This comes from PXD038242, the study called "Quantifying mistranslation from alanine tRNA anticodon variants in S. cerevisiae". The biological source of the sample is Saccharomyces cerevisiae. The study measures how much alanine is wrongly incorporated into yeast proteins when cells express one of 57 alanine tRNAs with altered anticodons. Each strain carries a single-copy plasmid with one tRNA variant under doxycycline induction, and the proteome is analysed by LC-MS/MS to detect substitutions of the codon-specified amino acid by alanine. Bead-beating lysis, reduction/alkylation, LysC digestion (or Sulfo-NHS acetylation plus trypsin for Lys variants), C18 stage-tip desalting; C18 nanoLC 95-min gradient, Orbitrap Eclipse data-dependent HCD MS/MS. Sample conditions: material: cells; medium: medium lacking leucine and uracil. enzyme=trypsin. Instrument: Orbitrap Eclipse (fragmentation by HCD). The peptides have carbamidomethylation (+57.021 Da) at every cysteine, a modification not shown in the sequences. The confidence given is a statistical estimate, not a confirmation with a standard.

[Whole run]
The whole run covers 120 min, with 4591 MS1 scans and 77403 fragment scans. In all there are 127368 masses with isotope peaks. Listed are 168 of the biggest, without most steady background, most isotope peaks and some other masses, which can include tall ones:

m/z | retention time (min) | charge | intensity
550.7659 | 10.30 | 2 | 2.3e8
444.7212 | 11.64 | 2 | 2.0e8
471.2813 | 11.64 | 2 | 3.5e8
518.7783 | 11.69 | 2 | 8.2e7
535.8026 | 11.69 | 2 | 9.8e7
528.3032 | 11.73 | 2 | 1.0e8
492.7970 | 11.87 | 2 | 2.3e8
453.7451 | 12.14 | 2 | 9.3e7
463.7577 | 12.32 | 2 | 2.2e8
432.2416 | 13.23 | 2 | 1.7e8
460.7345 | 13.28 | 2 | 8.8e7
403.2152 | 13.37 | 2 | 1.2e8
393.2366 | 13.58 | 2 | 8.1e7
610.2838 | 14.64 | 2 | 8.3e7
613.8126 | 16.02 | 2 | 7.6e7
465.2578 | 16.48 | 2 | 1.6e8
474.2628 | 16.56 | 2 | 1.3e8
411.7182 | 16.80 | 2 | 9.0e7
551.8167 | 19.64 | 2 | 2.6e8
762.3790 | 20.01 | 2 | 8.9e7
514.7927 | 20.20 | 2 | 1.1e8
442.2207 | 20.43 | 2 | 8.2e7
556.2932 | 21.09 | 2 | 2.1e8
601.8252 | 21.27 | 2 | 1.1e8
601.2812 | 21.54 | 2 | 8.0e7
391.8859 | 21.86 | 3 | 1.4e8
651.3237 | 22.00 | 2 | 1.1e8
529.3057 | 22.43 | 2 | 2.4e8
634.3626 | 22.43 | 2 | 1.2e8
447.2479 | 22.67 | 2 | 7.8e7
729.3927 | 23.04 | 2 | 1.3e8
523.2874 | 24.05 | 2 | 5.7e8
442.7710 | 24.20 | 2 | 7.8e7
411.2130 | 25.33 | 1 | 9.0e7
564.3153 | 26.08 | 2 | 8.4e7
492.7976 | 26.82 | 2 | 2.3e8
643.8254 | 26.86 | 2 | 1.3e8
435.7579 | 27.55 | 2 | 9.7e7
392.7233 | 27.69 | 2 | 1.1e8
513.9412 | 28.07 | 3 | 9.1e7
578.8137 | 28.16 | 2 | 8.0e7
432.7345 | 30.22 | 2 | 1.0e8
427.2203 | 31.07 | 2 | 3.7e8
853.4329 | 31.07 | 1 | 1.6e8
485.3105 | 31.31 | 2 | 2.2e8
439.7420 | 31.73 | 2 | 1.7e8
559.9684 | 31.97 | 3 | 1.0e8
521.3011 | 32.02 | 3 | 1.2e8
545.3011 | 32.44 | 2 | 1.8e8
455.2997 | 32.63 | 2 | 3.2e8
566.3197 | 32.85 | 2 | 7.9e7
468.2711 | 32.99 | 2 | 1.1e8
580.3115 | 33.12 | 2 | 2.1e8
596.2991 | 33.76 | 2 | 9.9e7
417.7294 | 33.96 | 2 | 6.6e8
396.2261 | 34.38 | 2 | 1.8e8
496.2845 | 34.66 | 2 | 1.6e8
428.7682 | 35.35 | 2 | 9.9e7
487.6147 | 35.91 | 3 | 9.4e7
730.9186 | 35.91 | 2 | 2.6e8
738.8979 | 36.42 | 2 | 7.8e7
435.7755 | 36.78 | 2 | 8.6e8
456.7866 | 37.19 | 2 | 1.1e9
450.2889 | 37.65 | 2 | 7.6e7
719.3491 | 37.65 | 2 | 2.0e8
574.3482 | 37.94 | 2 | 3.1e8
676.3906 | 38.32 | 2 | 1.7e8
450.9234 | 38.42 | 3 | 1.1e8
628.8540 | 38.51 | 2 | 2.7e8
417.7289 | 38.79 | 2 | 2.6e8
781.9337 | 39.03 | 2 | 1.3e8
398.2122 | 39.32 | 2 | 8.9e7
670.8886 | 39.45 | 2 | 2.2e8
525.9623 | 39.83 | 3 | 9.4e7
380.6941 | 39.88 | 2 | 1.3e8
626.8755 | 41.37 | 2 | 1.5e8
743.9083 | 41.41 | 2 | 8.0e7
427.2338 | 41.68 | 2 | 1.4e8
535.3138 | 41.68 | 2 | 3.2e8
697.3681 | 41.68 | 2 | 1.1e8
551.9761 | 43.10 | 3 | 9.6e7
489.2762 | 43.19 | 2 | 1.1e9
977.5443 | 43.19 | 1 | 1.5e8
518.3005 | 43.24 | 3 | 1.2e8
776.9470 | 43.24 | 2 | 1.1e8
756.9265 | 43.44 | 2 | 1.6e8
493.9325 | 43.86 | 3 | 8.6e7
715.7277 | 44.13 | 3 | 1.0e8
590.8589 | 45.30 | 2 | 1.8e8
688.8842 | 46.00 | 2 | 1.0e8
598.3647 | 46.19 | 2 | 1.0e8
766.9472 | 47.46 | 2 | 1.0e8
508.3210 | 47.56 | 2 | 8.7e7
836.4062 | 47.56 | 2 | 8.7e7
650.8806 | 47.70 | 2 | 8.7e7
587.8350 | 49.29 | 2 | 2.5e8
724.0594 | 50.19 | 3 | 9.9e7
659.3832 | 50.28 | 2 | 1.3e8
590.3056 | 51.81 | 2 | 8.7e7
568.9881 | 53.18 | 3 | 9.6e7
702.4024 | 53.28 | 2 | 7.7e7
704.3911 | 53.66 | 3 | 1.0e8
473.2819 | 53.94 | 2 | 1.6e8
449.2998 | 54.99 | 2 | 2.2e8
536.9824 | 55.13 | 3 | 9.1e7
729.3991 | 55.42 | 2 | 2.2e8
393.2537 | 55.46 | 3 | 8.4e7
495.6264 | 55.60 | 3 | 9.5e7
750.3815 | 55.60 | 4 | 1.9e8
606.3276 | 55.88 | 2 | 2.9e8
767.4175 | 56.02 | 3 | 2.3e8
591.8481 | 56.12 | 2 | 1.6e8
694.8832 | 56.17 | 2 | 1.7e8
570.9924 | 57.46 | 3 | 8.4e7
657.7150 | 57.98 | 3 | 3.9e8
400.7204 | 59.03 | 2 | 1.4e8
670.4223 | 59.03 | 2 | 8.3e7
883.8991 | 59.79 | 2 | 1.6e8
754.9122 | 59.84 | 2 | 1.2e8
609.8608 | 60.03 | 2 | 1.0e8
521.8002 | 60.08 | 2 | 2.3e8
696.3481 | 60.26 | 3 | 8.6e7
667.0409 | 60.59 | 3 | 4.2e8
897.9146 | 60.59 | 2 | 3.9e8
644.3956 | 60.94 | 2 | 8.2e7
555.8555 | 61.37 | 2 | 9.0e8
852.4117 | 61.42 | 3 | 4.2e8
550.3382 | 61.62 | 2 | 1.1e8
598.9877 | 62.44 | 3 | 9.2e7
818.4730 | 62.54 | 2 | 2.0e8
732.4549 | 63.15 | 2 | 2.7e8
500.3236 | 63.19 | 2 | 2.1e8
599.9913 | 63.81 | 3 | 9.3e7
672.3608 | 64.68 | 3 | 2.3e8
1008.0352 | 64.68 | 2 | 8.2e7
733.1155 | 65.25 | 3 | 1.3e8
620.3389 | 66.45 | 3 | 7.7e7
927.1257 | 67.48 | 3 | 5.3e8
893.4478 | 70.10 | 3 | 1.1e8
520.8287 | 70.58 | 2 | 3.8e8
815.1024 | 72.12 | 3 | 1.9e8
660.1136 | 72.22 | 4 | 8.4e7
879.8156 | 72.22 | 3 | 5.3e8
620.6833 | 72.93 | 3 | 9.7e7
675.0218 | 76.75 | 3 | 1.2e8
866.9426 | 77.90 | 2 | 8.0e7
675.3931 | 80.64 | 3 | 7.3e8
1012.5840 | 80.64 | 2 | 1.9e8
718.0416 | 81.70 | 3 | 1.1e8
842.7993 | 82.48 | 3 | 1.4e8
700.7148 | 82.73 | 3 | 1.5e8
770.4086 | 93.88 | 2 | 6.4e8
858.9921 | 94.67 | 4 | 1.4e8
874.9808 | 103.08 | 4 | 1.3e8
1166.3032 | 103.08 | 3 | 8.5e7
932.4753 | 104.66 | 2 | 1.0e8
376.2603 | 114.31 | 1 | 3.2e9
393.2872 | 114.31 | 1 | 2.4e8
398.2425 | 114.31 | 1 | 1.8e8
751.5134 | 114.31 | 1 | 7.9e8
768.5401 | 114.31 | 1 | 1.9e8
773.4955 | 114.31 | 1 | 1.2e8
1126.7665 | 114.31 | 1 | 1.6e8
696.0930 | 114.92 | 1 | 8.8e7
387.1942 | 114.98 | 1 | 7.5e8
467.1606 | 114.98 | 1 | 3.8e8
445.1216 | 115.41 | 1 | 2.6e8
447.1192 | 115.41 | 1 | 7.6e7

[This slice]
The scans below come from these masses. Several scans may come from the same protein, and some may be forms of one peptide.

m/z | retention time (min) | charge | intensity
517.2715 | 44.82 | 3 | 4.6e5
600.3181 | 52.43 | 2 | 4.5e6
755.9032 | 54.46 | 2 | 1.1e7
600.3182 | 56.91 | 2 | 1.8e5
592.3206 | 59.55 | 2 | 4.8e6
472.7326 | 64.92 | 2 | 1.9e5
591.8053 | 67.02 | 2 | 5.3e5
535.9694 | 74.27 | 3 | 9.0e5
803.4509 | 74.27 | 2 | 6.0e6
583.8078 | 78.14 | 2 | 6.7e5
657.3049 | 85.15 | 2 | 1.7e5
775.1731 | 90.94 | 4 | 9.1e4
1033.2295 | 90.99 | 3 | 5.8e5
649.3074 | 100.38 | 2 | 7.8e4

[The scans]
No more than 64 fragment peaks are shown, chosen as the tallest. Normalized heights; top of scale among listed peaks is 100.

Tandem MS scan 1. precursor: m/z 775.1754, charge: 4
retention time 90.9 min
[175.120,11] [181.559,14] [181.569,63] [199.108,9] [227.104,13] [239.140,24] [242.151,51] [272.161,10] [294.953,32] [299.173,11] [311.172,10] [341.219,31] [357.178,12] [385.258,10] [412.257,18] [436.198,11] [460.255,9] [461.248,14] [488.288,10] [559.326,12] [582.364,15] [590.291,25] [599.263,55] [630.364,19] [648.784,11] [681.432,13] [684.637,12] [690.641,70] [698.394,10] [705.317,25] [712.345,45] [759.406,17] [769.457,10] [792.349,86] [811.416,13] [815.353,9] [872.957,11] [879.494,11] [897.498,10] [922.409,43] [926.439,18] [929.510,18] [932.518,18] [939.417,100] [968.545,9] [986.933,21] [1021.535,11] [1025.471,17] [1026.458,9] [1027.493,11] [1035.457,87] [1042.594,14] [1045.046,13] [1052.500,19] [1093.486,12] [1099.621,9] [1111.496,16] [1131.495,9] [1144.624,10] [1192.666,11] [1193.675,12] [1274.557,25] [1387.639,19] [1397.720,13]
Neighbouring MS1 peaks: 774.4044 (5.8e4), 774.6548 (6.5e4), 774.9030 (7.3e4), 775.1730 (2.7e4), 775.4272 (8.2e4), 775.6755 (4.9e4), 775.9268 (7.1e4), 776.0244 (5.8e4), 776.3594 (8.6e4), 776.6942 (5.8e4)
Peaks accounted for: {"y1": 175.120, "b2": 242.151, "b3": 299.173, "b7²⁺": 341.219, "b4": 412.257, "y3": 436.198, "b6": 582.364, "y9-H2O²⁺": 590.291, "y4": 599.263, "b7": 681.432, "y5": 712.345, "y6": 811.416, "y14²⁺": 872.957, "b9-H2O": 879.494, "b9": 897.498, "y7": 926.439, "y8": 1027.493, "b22²⁺": 1193.675, "y11": 1397.720}
Interpretation: K(ac)AGLLGVESIELTPHIISK(ac)TDVLYCTR [0.90]
Source protein: Multifunctional protein URA2 (URA2, P07259)

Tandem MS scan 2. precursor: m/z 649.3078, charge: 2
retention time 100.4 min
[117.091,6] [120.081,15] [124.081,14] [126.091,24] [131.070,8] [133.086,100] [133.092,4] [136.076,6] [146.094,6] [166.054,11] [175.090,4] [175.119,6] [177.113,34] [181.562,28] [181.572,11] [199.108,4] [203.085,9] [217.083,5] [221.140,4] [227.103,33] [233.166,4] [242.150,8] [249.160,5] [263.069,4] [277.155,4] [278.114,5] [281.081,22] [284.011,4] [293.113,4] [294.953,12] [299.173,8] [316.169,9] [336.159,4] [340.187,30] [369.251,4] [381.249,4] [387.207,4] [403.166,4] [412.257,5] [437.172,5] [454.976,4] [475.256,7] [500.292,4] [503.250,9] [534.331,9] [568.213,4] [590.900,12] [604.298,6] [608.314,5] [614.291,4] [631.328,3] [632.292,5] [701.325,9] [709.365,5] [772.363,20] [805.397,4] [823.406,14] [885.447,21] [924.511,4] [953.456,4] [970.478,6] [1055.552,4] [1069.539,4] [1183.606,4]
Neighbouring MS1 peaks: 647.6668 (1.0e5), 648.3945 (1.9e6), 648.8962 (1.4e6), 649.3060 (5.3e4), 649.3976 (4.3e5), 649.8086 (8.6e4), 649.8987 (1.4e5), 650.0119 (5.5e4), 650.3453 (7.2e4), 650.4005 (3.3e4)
Peaks accounted for: {"y1": 166.054, "a2": 175.090, "b2": 203.085, "y2-CH4SO": 217.083, "y2-H2O": 263.069, "y2": 281.081, "b3": 316.169, "y4": 437.172, "b5": 500.292, "y5": 568.213, "b6": 631.328}
Interpretation: MALLAMVMGVDM(ox) [0.90]
Source protein: Multifunctional protein URA2 (URA2, P07259)

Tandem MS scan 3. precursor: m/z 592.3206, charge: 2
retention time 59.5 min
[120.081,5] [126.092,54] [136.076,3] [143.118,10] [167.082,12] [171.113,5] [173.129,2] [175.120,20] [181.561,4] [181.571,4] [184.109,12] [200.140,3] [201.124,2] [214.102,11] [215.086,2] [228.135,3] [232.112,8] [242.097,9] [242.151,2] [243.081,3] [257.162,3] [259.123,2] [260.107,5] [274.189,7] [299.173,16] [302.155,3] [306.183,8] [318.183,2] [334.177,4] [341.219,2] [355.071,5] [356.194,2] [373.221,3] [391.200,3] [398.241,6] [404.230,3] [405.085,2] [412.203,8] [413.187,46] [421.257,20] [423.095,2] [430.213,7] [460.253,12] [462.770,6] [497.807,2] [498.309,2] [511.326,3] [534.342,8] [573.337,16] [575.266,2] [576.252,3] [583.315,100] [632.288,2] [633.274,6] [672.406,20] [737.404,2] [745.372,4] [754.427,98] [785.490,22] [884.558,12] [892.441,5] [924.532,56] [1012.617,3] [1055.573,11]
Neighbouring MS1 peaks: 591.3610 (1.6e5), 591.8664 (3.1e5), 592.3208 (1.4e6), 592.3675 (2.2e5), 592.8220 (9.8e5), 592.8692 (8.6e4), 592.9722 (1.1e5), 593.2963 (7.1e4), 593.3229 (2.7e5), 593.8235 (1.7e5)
Peaks accounted for: {"immonium F": 120.081, "immonium K(ac)-NH3": 126.092, "immonium Y": 136.076, "immonium K(ac)": 143.118, "y1": 175.120, "a2": 232.112, "b2-H2O": 242.097, "b2-NH3": 243.081, "y2-NH3": 257.162, "b2": 260.107, "y2": 274.189, "int(MK(ac))": 302.155, "int(K(ac)Y-CO)": 306.183, "int(GLF)": 318.183, "int(K(ac)Y)": 334.177, "int(K(ac)YG)": 391.200, "y3-NH3": 404.230, "b3-H2O": 412.203, "b3-NH3": 413.187, "y3": 421.257, "b3": 430.213, "y7²⁺": 462.770, "y4": 534.342, "b4-H2O": 575.266, "b4-NH3": 576.252, "parent-H2O²⁺": 583.315, "b5-H2O": 632.288, "b5-NH3": 633.274, "y6-NH3": 737.404, "b6-H2O": 745.372, "y6": 754.427, "b7-H2O": 892.441, "y7": 924.532, "y8": 1055.573}
Interpretation: QMK(ac)YGLFVR [0.99]
Source protein: Multifunctional protein URA2 (URA2, P07259)
Probable second peptide in the scan: GIQVLVISPTR/2 at m/z 591.87, with b2 171.113, b3 299.173, y3 373.221, b4 398.241, y4 460.253, b5 511.326, y5 573.337, y6 672.406, y7 785.490, y8 884.558, y9 1012.617

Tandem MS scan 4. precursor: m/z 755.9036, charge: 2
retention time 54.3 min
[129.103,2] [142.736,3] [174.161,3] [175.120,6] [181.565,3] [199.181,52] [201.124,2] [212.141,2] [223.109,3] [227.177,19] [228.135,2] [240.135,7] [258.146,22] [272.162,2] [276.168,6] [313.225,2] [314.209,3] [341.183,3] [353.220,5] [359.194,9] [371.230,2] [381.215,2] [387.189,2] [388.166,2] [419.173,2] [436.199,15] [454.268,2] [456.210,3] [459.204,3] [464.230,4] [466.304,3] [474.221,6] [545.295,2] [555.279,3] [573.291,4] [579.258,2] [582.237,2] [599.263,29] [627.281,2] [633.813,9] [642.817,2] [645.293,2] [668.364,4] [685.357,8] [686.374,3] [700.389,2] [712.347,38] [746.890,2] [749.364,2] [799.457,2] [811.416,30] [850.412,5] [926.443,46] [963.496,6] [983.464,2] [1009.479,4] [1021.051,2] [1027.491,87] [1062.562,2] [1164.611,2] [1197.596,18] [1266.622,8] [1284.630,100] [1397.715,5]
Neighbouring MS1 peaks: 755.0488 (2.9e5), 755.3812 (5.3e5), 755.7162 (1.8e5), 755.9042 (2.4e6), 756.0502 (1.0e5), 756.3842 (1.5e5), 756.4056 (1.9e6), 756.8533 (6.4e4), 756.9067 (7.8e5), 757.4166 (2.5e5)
Compared with scan 1, this peptide measures about 1586.88 Da lighter. Recurring here: scan 1's y1, y3, y4, y5, y6, y7, y8 and y11.
Peaks accounted for: {"y1": 175.120, "a2": 199.181, "int(IS)": 201.124, "b2": 227.177, "int(SK(ac)-H2O)": 240.135, "int(SK(ac))": 258.146, "int(K(ac)T)": 272.162, "y2": 276.168, "b3": 314.209, "int(SK(ac)T-H2O)": 341.183, "int(ISK(ac)-H2O)": 353.220, "int(SK(ac)T)": 359.194, "int(ISK(ac))": 371.230, "int(K(ac)TD)": 387.189, "y3-NH3": 419.173, "y3": 436.199, "b4-H2O": 466.304, "int(SK(ac)TD)": 474.221, "y4-NH3": 582.237, "y4": 599.263, "y10-H2O²⁺": 633.813, "y10²⁺": 642.817, "b6": 700.389, "y5": 712.347, "b7": 799.457, "y6": 811.416, "y7": 926.443, "y8-H2O": 1009.479, "y8": 1027.491, "y9": 1197.596, "y10-H2O": 1266.622, "y10": 1284.630, "y11": 1397.715}
Interpretation: IISK(ac)TDVLYCTR [0.99]
Source protein: Multifunctional protein URA2 (URA2, P07259)

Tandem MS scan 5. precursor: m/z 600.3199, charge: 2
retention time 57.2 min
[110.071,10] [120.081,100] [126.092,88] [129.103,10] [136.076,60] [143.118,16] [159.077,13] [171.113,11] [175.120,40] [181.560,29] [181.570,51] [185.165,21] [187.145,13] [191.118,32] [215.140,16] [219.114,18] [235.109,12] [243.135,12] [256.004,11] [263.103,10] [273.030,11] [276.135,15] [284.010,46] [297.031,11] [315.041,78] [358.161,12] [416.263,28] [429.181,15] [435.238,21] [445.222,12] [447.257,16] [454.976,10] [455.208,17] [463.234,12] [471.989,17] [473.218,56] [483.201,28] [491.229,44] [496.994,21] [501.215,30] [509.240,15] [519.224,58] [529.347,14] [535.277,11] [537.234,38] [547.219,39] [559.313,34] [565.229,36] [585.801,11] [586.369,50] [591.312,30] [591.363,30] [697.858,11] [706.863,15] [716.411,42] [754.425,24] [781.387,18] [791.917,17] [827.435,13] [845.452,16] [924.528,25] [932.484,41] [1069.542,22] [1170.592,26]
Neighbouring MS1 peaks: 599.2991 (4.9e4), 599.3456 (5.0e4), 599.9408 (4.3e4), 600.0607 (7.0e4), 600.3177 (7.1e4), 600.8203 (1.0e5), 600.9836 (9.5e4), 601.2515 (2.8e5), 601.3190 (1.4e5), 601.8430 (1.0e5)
Compared with scan 3, this peptide measures about 16.00 Da heavier. The peaks in common include that scan's y1, y6 and y7.
Peaks accounted for: {"immonium F": 120.081, "immonium K(ac)-NH3": 126.092, "immonium Y": 136.076, "immonium K(ac)": 143.118, "y1": 175.120, "b3-NH3": 429.181, "b7-NH3²⁺": 455.208, "parent-H2O²⁺": 591.312, "y5": 591.363, "y6": 754.425, "y7": 924.528}
Interpretation: QM(ox)K(ac)YGLFVR [0.98]
Source protein: Multifunctional protein URA2 (URA2, P07259)
Probable second peptide in the scan: FAGIEITHSEPAIPYR/3 at m/z 600.98, with b2 219.114, b3 276.135, y3 435.238, y6 716.411, y7 845.452, y8 932.484, y9 1069.542, y10 1170.592

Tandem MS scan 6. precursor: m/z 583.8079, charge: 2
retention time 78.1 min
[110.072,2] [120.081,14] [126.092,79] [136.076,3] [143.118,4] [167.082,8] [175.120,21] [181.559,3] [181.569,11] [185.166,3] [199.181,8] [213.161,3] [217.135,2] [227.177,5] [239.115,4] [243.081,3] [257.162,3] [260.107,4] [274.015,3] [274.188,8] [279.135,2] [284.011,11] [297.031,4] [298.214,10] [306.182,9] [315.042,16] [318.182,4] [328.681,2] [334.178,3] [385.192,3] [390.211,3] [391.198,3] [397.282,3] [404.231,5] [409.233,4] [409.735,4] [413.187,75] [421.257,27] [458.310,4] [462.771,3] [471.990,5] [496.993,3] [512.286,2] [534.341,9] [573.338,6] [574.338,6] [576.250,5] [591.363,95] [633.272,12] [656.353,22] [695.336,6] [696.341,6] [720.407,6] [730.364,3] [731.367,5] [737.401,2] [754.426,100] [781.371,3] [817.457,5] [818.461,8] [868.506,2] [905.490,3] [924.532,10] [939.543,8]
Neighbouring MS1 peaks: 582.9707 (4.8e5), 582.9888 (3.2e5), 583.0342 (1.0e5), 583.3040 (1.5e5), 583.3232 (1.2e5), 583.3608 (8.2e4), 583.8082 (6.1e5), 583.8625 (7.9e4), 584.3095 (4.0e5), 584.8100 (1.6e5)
Relative to scan 3, this peptide measures about 17.03 Da lighter. Recurring here: that scan's y1, y2, y3, y4, y6, y7 and y7²⁺. Moved by the same mass: scan 3's b2 to 243.081, b3 to 413.187.
Peaks accounted for: {"immonium F": 120.081, "immonium K(ac)-NH3": 126.092, "immonium Y": 136.076, "immonium K(ac)": 143.118, "y1": 175.120, "b2": 243.081, "y2-NH3": 257.162, "y2": 274.188, "int(K(ac)Y-CO)": 306.182, "int(GLF)": 318.182, "int(K(ac)Y)": 334.178, "a3": 385.192, "int(K(ac)YG)": 391.198, "y3-NH3": 404.231, "b3": 413.187, "y3": 421.257, "y7²⁺": 462.771, "y4": 534.341, "y5-NH3": 574.338, "b4": 576.250, "y5": 591.363, "b5": 633.272, "y6-NH3": 737.401, "y6": 754.426, "y7": 924.532}
Interpretation: (pyro)-QMK(ac)YGLFVR [0.99]
Source protein: Multifunctional protein URA2 (URA2, P07259)
Probable second peptide in the scan: ILALVPPWTR/2 at m/z 583.36, with b2 227.177, b3 298.214, y5 656.353, y7 868.506, y8 939.543

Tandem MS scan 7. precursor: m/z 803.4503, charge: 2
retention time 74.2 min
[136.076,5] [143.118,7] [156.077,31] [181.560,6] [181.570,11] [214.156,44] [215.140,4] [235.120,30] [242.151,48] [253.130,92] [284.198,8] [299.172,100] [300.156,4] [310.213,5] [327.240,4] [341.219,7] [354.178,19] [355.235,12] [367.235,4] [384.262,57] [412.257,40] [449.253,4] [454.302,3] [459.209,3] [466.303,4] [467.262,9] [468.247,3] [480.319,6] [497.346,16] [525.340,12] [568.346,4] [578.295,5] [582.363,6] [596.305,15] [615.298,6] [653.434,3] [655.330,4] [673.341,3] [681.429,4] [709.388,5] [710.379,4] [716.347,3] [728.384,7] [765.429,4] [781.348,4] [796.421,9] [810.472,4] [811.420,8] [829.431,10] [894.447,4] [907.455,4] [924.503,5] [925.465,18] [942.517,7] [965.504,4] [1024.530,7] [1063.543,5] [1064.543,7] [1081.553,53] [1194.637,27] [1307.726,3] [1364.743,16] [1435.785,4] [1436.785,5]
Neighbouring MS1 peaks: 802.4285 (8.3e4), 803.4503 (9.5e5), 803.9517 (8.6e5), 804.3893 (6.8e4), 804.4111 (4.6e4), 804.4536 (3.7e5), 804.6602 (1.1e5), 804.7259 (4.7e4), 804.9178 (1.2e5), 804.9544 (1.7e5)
Against scan 1, the neutral mass is about 1491.79 Da lighter. The peaks in common include that scan's b2, b3, b4, b6, b7 and b7²⁺.
Peaks accounted for: {"a1": 143.118, "y1": 156.077, "a2": 214.156, "int(LT)": 215.140, "y2-H2O": 235.120, "b2": 242.151, "y2": 253.130, "int(GLL)": 284.198, "b3": 299.172, "b7²⁺": 341.219, "y3": 354.178, "int(AGLL)": 355.235, "a4": 384.262, "b4": 412.257, "b9²⁺": 449.253, "int(ESIE)": 459.209, "y4": 467.262, "a5": 497.346, "b5": 525.340, "y5-H2O": 578.295, "b6": 582.363, "y5": 596.305, "a7": 653.434, "b7": 681.429, "y6": 709.388, "y7": 796.421, "b8": 810.472, "y8-H2O": 907.455, "y8": 925.465, "y9": 1024.530, "y10-H2O": 1063.543, "y10": 1081.553, "y11": 1194.637, "y12": 1307.726, "y13": 1364.743, "y14": 1435.785, "y14 isotope": 1436.785}
Interpretation: K(ac)AGLLGVESIELTPH [0.99]
Source protein: Multifunctional protein URA2 (URA2, P07259)

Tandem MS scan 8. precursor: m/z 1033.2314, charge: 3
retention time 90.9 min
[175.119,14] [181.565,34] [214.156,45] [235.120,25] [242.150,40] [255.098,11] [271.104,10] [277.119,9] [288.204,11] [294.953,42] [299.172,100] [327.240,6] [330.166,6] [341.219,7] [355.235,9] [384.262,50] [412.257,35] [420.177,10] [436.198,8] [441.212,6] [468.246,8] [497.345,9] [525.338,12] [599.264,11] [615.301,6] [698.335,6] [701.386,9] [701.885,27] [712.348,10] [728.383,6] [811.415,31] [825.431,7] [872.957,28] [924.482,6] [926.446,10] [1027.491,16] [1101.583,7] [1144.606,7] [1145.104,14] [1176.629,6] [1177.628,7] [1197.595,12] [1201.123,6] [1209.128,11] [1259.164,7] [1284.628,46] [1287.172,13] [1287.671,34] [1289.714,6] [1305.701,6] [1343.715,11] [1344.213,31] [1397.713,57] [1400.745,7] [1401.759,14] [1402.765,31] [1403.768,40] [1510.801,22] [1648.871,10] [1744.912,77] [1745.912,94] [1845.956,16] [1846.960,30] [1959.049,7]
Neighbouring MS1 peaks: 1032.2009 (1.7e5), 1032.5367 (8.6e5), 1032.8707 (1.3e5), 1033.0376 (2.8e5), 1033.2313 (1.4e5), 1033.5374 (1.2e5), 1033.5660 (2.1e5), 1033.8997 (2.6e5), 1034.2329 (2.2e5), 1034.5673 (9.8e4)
Same neutral mass as scan 1, in a different charge state and at about the same time. Shared peaks include scan 1's y3, y4, y5, y6, y7, y8, y11 and y14²⁺.
Peaks accounted for: {"y1": 175.119, "a2": 214.156, "int(PH)": 235.120, "b2": 242.150, "b3": 299.172, "int(ESI)": 330.166, "b7²⁺": 341.219, "int(AGLL)": 355.235, "a4": 384.262, "b4": 412.257, "y3": 436.198, "a5": 497.345, "b5": 525.338, "y4": 599.264, "y5": 712.348, "y6": 811.415, "y14²⁺": 872.957, "y7": 926.446, "y8": 1027.491, "y19²⁺": 1144.606, "y19²⁺ isotope": 1145.104, "y9": 1197.595, "y20²⁺": 1209.128, "y10": 1284.628, "y22²⁺": 1287.172, "y22²⁺ isotope": 1287.671, "y23²⁺": 1343.715, "y23²⁺ isotope": 1344.213, "y11": 1397.713, "b25-H2O²⁺": 1402.765, "y12": 1510.801, "y14": 1744.912, "y14 isotope": 1745.912, "y15": 1845.956, "y15 isotope": 1846.960, "y16": 1959.049}
Interpretation: K(ac)AGLLGVESIELTPHIISK(ac)TDVLYCTR [0.90]
Source protein: Multifunctional protein URA2 (URA2, P07259)

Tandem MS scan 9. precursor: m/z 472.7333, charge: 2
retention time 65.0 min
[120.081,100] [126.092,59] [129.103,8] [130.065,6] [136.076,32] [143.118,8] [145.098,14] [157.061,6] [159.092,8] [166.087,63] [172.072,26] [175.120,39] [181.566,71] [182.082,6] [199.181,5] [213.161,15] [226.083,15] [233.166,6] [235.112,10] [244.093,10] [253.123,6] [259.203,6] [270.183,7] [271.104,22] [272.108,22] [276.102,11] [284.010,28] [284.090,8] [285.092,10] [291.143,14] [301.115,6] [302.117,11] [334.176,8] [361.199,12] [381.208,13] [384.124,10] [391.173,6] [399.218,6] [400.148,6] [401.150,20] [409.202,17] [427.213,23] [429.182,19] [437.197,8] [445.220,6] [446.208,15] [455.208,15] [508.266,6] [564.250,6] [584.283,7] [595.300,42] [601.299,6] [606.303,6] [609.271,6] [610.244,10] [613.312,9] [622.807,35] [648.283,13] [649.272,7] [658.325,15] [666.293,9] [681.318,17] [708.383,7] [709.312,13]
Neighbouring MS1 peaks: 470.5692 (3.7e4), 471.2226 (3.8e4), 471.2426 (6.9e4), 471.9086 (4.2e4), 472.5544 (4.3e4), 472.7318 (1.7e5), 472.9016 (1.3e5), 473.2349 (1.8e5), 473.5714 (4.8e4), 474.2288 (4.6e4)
Peaks accounted for: {"immonium F": 120.081, "immonium K(ac)-NH3": 126.092, "immonium Y": 136.076, "immonium K(ac)": 143.118, "y1": 166.087, "b2": 276.102, "int(YGL)": 334.176, "b3-NH3": 429.182, "b3": 446.208, "b4": 609.271, "b5-H2O": 648.283, "b5-NH3": 649.272, "b5": 666.293}
Interpretation: QM(ox)K(ac)YGLF [0.99]
Source protein: Multifunctional protein URA2 (URA2, P07259)

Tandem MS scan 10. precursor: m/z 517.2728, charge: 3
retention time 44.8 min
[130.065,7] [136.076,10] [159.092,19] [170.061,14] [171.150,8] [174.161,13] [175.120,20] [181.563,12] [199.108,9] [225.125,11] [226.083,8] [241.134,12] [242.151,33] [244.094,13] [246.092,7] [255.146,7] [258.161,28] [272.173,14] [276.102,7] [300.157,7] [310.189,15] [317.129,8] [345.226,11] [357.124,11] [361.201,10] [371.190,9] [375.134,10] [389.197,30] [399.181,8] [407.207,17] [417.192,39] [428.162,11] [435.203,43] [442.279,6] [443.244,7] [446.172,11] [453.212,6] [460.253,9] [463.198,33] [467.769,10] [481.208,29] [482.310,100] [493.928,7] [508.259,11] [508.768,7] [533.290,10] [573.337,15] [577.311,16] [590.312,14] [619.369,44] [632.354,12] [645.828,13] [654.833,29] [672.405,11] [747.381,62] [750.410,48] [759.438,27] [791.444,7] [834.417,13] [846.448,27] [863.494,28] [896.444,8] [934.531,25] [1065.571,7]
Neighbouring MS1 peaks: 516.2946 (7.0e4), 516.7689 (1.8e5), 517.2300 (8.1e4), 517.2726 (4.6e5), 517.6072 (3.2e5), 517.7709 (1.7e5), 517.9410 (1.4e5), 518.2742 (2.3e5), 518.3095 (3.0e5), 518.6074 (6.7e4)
Peaks accounted for: {"y1": 175.120, "b2-NH3": 225.125, "b2": 242.151, "y2-NH3": 255.146, "y2": 272.173, "y5²⁺": 310.189, "int(NMA)": 317.129, "int(ENM-H2O)": 357.124, "b3": 371.190, "int(ENM)": 375.134, "int(ENMA)": 446.172, "y8²⁺": 467.769, "y4": 482.310, "y9²⁺": 533.290, "y10²⁺": 590.312, "y5": 619.369, "y11-H2O²⁺": 645.828, "y11²⁺": 654.833, "y6": 750.410, "y7": 863.494, "y8": 934.531, "y9": 1065.571}
Interpretation: AK(ac)ENMAIMHPLPR [0.99]
Source protein: Multifunctional protein URA2 (URA2, P07259)

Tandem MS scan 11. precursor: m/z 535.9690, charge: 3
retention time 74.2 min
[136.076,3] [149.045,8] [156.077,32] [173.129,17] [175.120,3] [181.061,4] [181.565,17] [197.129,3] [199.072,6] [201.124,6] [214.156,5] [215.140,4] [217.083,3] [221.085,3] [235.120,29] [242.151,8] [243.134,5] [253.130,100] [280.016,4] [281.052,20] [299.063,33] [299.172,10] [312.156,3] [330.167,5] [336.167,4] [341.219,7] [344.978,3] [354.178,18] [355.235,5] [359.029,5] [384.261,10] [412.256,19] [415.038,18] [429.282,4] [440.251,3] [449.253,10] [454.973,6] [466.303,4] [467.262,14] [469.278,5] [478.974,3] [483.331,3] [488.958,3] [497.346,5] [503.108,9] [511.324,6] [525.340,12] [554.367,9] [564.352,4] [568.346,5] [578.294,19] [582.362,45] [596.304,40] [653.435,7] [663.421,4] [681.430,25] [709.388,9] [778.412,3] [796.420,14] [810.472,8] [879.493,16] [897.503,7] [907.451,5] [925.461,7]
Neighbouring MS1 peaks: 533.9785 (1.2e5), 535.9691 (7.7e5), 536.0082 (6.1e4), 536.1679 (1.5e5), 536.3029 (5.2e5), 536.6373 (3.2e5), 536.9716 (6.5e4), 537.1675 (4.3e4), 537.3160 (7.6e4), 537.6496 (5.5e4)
The same neutral mass as scan 7, in a different charge state and at about the same time. Recurring here: that scan's y1, y2, y3, y4, y5, y6, y7 and y8.
Peaks accounted for: {"y1": 156.077, "int(SI-CO)": 173.129, "int(LT-H2O)": 197.129, "int(ES-H2O)": 199.072, "int(SI)": 201.124, "a2": 214.156, "int(LT)": 215.140, "int(ES)": 217.083, "y2-H2O": 235.120, "b2": 242.151, "int(IE)": 243.134, "y2": 253.130, "b3": 299.172, "int(ESI-H2O)": 312.156, "int(ESI)": 330.167, "y3-H2O": 336.167, "b7²⁺": 341.219, "y3": 354.178, "int(AGLL)": 355.235, "a4": 384.261, "b4": 412.256, "b9-H2O²⁺": 440.251, "b9²⁺": 449.253, "y4": 467.262, "a5": 497.346, "b5": 525.340, "a6": 554.367, "b6-H2O": 564.352, "y5-H2O": 578.294, "b6": 582.362, "y5": 596.304, "a7": 653.435, "b7-H2O": 663.421, "b7": 681.430, "y6": 709.388, "y7-H2O": 778.412, "y7": 796.420, "b8": 810.472, "b9-H2O": 879.493, "b9": 897.503, "y8-H2O": 907.451, "y8": 925.461}
Interpretation: K(ac)AGLLGVESIELTPH [0.95] / (ac)-KAGLLGVESIELTPH [0.05]
Source protein: Multifunctional protein URA2 (URA2, P07259)

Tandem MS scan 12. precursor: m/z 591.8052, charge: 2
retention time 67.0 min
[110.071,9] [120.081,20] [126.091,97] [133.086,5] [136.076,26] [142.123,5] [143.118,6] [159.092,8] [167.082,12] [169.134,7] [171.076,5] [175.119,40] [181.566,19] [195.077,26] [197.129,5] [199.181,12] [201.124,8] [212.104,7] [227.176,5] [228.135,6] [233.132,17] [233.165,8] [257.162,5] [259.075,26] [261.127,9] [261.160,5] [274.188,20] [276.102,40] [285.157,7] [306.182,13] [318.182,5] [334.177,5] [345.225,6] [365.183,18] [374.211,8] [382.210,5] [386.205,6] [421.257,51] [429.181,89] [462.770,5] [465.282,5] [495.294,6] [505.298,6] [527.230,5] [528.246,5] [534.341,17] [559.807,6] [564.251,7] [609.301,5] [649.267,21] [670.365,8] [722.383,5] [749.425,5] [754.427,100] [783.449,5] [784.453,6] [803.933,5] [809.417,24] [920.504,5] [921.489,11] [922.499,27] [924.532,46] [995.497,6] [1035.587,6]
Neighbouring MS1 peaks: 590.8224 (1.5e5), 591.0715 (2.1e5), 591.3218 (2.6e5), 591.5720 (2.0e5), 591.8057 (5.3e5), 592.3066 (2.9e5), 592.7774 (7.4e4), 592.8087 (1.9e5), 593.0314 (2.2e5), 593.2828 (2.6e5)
Relative to scan 6, the neutral mass is about 15.99 Da heavier. Recurring here: scan 6's y1, y2, y3, y4, y6, y7 and y7²⁺. Moved by the same mass: that scan's b2 to 259.075, b3 to 429.181, b5 to 649.267.
Peaks accounted for: {"immonium F": 120.081, "immonium K(ac)-NH3": 126.091, "immonium Y": 136.076, "immonium K(ac)": 143.118, "y1": 175.119, "b2-CH4SO": 195.077, "int(LF-CO)": 233.165, "y2-NH3": 257.162, "b2": 259.075, "int(LF)": 261.160, "y2": 274.188, "int(K(ac)Y-CO)": 306.182, "int(GLF)": 318.182, "int(K(ac)Y)": 334.177, "b3-CH4SO": 365.183, "y3": 421.257, "b3": 429.181, "y7²⁺": 462.770, "b4-CH4SO": 528.246, "y4": 534.341, "parent-CH4SO²⁺": 559.807, "b5": 649.267, "y6": 754.427, "y7": 924.532}
Interpretation: (pyro)-QM(ox)K(ac)YGLFVR [0.99]
Source protein: Multifunctional protein URA2 (URA2, P07259)

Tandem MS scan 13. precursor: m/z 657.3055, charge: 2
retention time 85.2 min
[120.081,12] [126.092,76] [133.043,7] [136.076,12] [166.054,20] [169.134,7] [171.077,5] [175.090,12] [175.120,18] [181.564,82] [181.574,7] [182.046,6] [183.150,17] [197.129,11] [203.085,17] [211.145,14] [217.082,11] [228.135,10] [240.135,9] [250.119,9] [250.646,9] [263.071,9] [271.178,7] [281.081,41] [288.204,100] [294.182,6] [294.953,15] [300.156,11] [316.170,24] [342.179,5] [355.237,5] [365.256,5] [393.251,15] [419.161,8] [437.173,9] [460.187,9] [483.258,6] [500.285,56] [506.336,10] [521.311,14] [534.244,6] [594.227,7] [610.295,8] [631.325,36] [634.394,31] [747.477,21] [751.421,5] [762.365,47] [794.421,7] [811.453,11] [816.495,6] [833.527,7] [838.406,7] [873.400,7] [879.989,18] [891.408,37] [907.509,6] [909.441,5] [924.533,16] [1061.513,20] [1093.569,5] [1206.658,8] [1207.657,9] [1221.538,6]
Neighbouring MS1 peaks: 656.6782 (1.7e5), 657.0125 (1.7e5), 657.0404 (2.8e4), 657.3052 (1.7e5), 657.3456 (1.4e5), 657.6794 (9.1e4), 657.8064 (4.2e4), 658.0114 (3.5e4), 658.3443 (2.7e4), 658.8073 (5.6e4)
Against scan 2, this peptide measures about 16.00 Da heavier. The peaks in common include that scan's b2, b3, b6, y1, y2 and y4.
Peaks accounted for: {"y1": 166.054, "a2": 175.090, "b2": 203.085, "y2-CH4SO": 217.082, "y2-H2O": 263.071, "y2": 281.081, "b3": 316.170, "y4-H2O": 419.161, "y4": 437.173, "b6": 631.325}
Interpretation: MALLAMVM(ox)GVDM(ox) [0.90] / MALLAM(ox)VMGVDM(ox) [0.10]
Source protein: Multifunctional protein URA2 (URA2, P07259)

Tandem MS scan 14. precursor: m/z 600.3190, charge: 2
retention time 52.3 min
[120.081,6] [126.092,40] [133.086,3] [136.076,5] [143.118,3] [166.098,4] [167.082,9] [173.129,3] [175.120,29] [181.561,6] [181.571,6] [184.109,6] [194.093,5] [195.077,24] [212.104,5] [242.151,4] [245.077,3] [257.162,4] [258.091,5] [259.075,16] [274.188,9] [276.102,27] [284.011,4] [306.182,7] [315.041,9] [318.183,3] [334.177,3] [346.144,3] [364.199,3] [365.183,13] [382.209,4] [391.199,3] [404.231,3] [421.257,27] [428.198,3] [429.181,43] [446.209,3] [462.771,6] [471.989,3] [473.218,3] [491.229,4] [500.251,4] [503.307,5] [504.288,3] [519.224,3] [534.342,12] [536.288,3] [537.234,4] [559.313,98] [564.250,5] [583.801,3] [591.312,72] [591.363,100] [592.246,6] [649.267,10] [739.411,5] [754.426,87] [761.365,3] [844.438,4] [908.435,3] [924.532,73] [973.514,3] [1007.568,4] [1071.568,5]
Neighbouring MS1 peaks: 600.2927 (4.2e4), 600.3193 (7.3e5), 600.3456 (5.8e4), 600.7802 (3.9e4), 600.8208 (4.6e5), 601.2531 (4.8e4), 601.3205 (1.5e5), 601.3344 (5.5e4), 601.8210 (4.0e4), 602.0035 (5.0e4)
The same precursor as scan 5, but 5 min earlier. The peaks in common include scan 5's y1, y5, y6 and y7.
Peaks accounted for: {"immonium F": 120.081, "immonium K(ac)-NH3": 126.092, "immonium Y": 136.076, "immonium K(ac)": 143.118, "y1": 175.120, "b2-CH4SO": 212.104, "y2-NH3": 257.162, "b2-H2O": 258.091, "b2-NH3": 259.075, "y2": 274.188, "b2": 276.102, "int(K(ac)Y-CO)": 306.182, "int(GLF)": 318.183, "int(K(ac)Y)": 334.177, "b3-CH4SO": 382.209, "int(K(ac)YG)": 391.199, "y3-NH3": 404.231, "y3": 421.257, "b3-H2O": 428.198, "b3-NH3": 429.181, "b3": 446.209, "y7²⁺": 462.771, "y8-CH4SO²⁺": 504.288, "y4": 534.342, "y8²⁺": 536.288, "parent-H2O²⁺": 591.312, "y5": 591.363, "b4-NH3": 592.246, "b5-NH3": 649.267, "y6": 754.426, "b6-H2O": 761.365, "b7-H2O": 908.435, "y7": 924.532, "y8-CH4SO": 1007.568, "y8": 1071.568}
Interpretation: QM(ox)K(ac)YGLFVR [0.99]
Source protein: Multifunctional protein URA2 (URA2, P07259)

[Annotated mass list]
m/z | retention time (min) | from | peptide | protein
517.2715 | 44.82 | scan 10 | AK(ac)ENMAIMHPLPR | URA2
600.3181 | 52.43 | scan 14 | QM(ox)K(ac)YGLFVR | URA2
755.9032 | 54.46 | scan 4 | IISK(ac)TDVLYCTR | URA2
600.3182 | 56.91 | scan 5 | QM(ox)K(ac)YGLFVR | URA2
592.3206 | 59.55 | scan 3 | QMK(ac)YGLFVR | URA2
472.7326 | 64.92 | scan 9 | QM(ox)K(ac)YGLF | URA2
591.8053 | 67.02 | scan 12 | (pyro)-QM(ox)K(ac)YGLFVR | URA2
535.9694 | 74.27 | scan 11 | K(ac)AGLLGVESIELTPH (site uncertain) | URA2
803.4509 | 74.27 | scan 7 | K(ac)AGLLGVESIELTPH | URA2
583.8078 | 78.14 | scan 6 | (pyro)-QMK(ac)YGLFVR | URA2
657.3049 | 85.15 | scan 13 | MALLAMVM(ox)GVDM(ox) (site uncertain) | URA2
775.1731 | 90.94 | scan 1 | K(ac)AGLLGVESIELTPHIISK(ac)TDVLYCTR | URA2
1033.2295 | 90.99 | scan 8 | K(ac)AGLLGVESIELTPHIISK(ac)TDVLYCTR | URA2
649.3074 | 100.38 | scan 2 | MALLAMVMGVDM(ox) | URA2

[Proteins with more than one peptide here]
- Scans 1, 2, 3, 4, 5, 6, 7, 8, 9, 10, 11, 12, 13 and 14: 7 peptides of Multifunctional protein URA2 (URA2, P07259). These scans cover residues 2108-2134, 2163-2175 and 2194-2214 of its 2214 residues.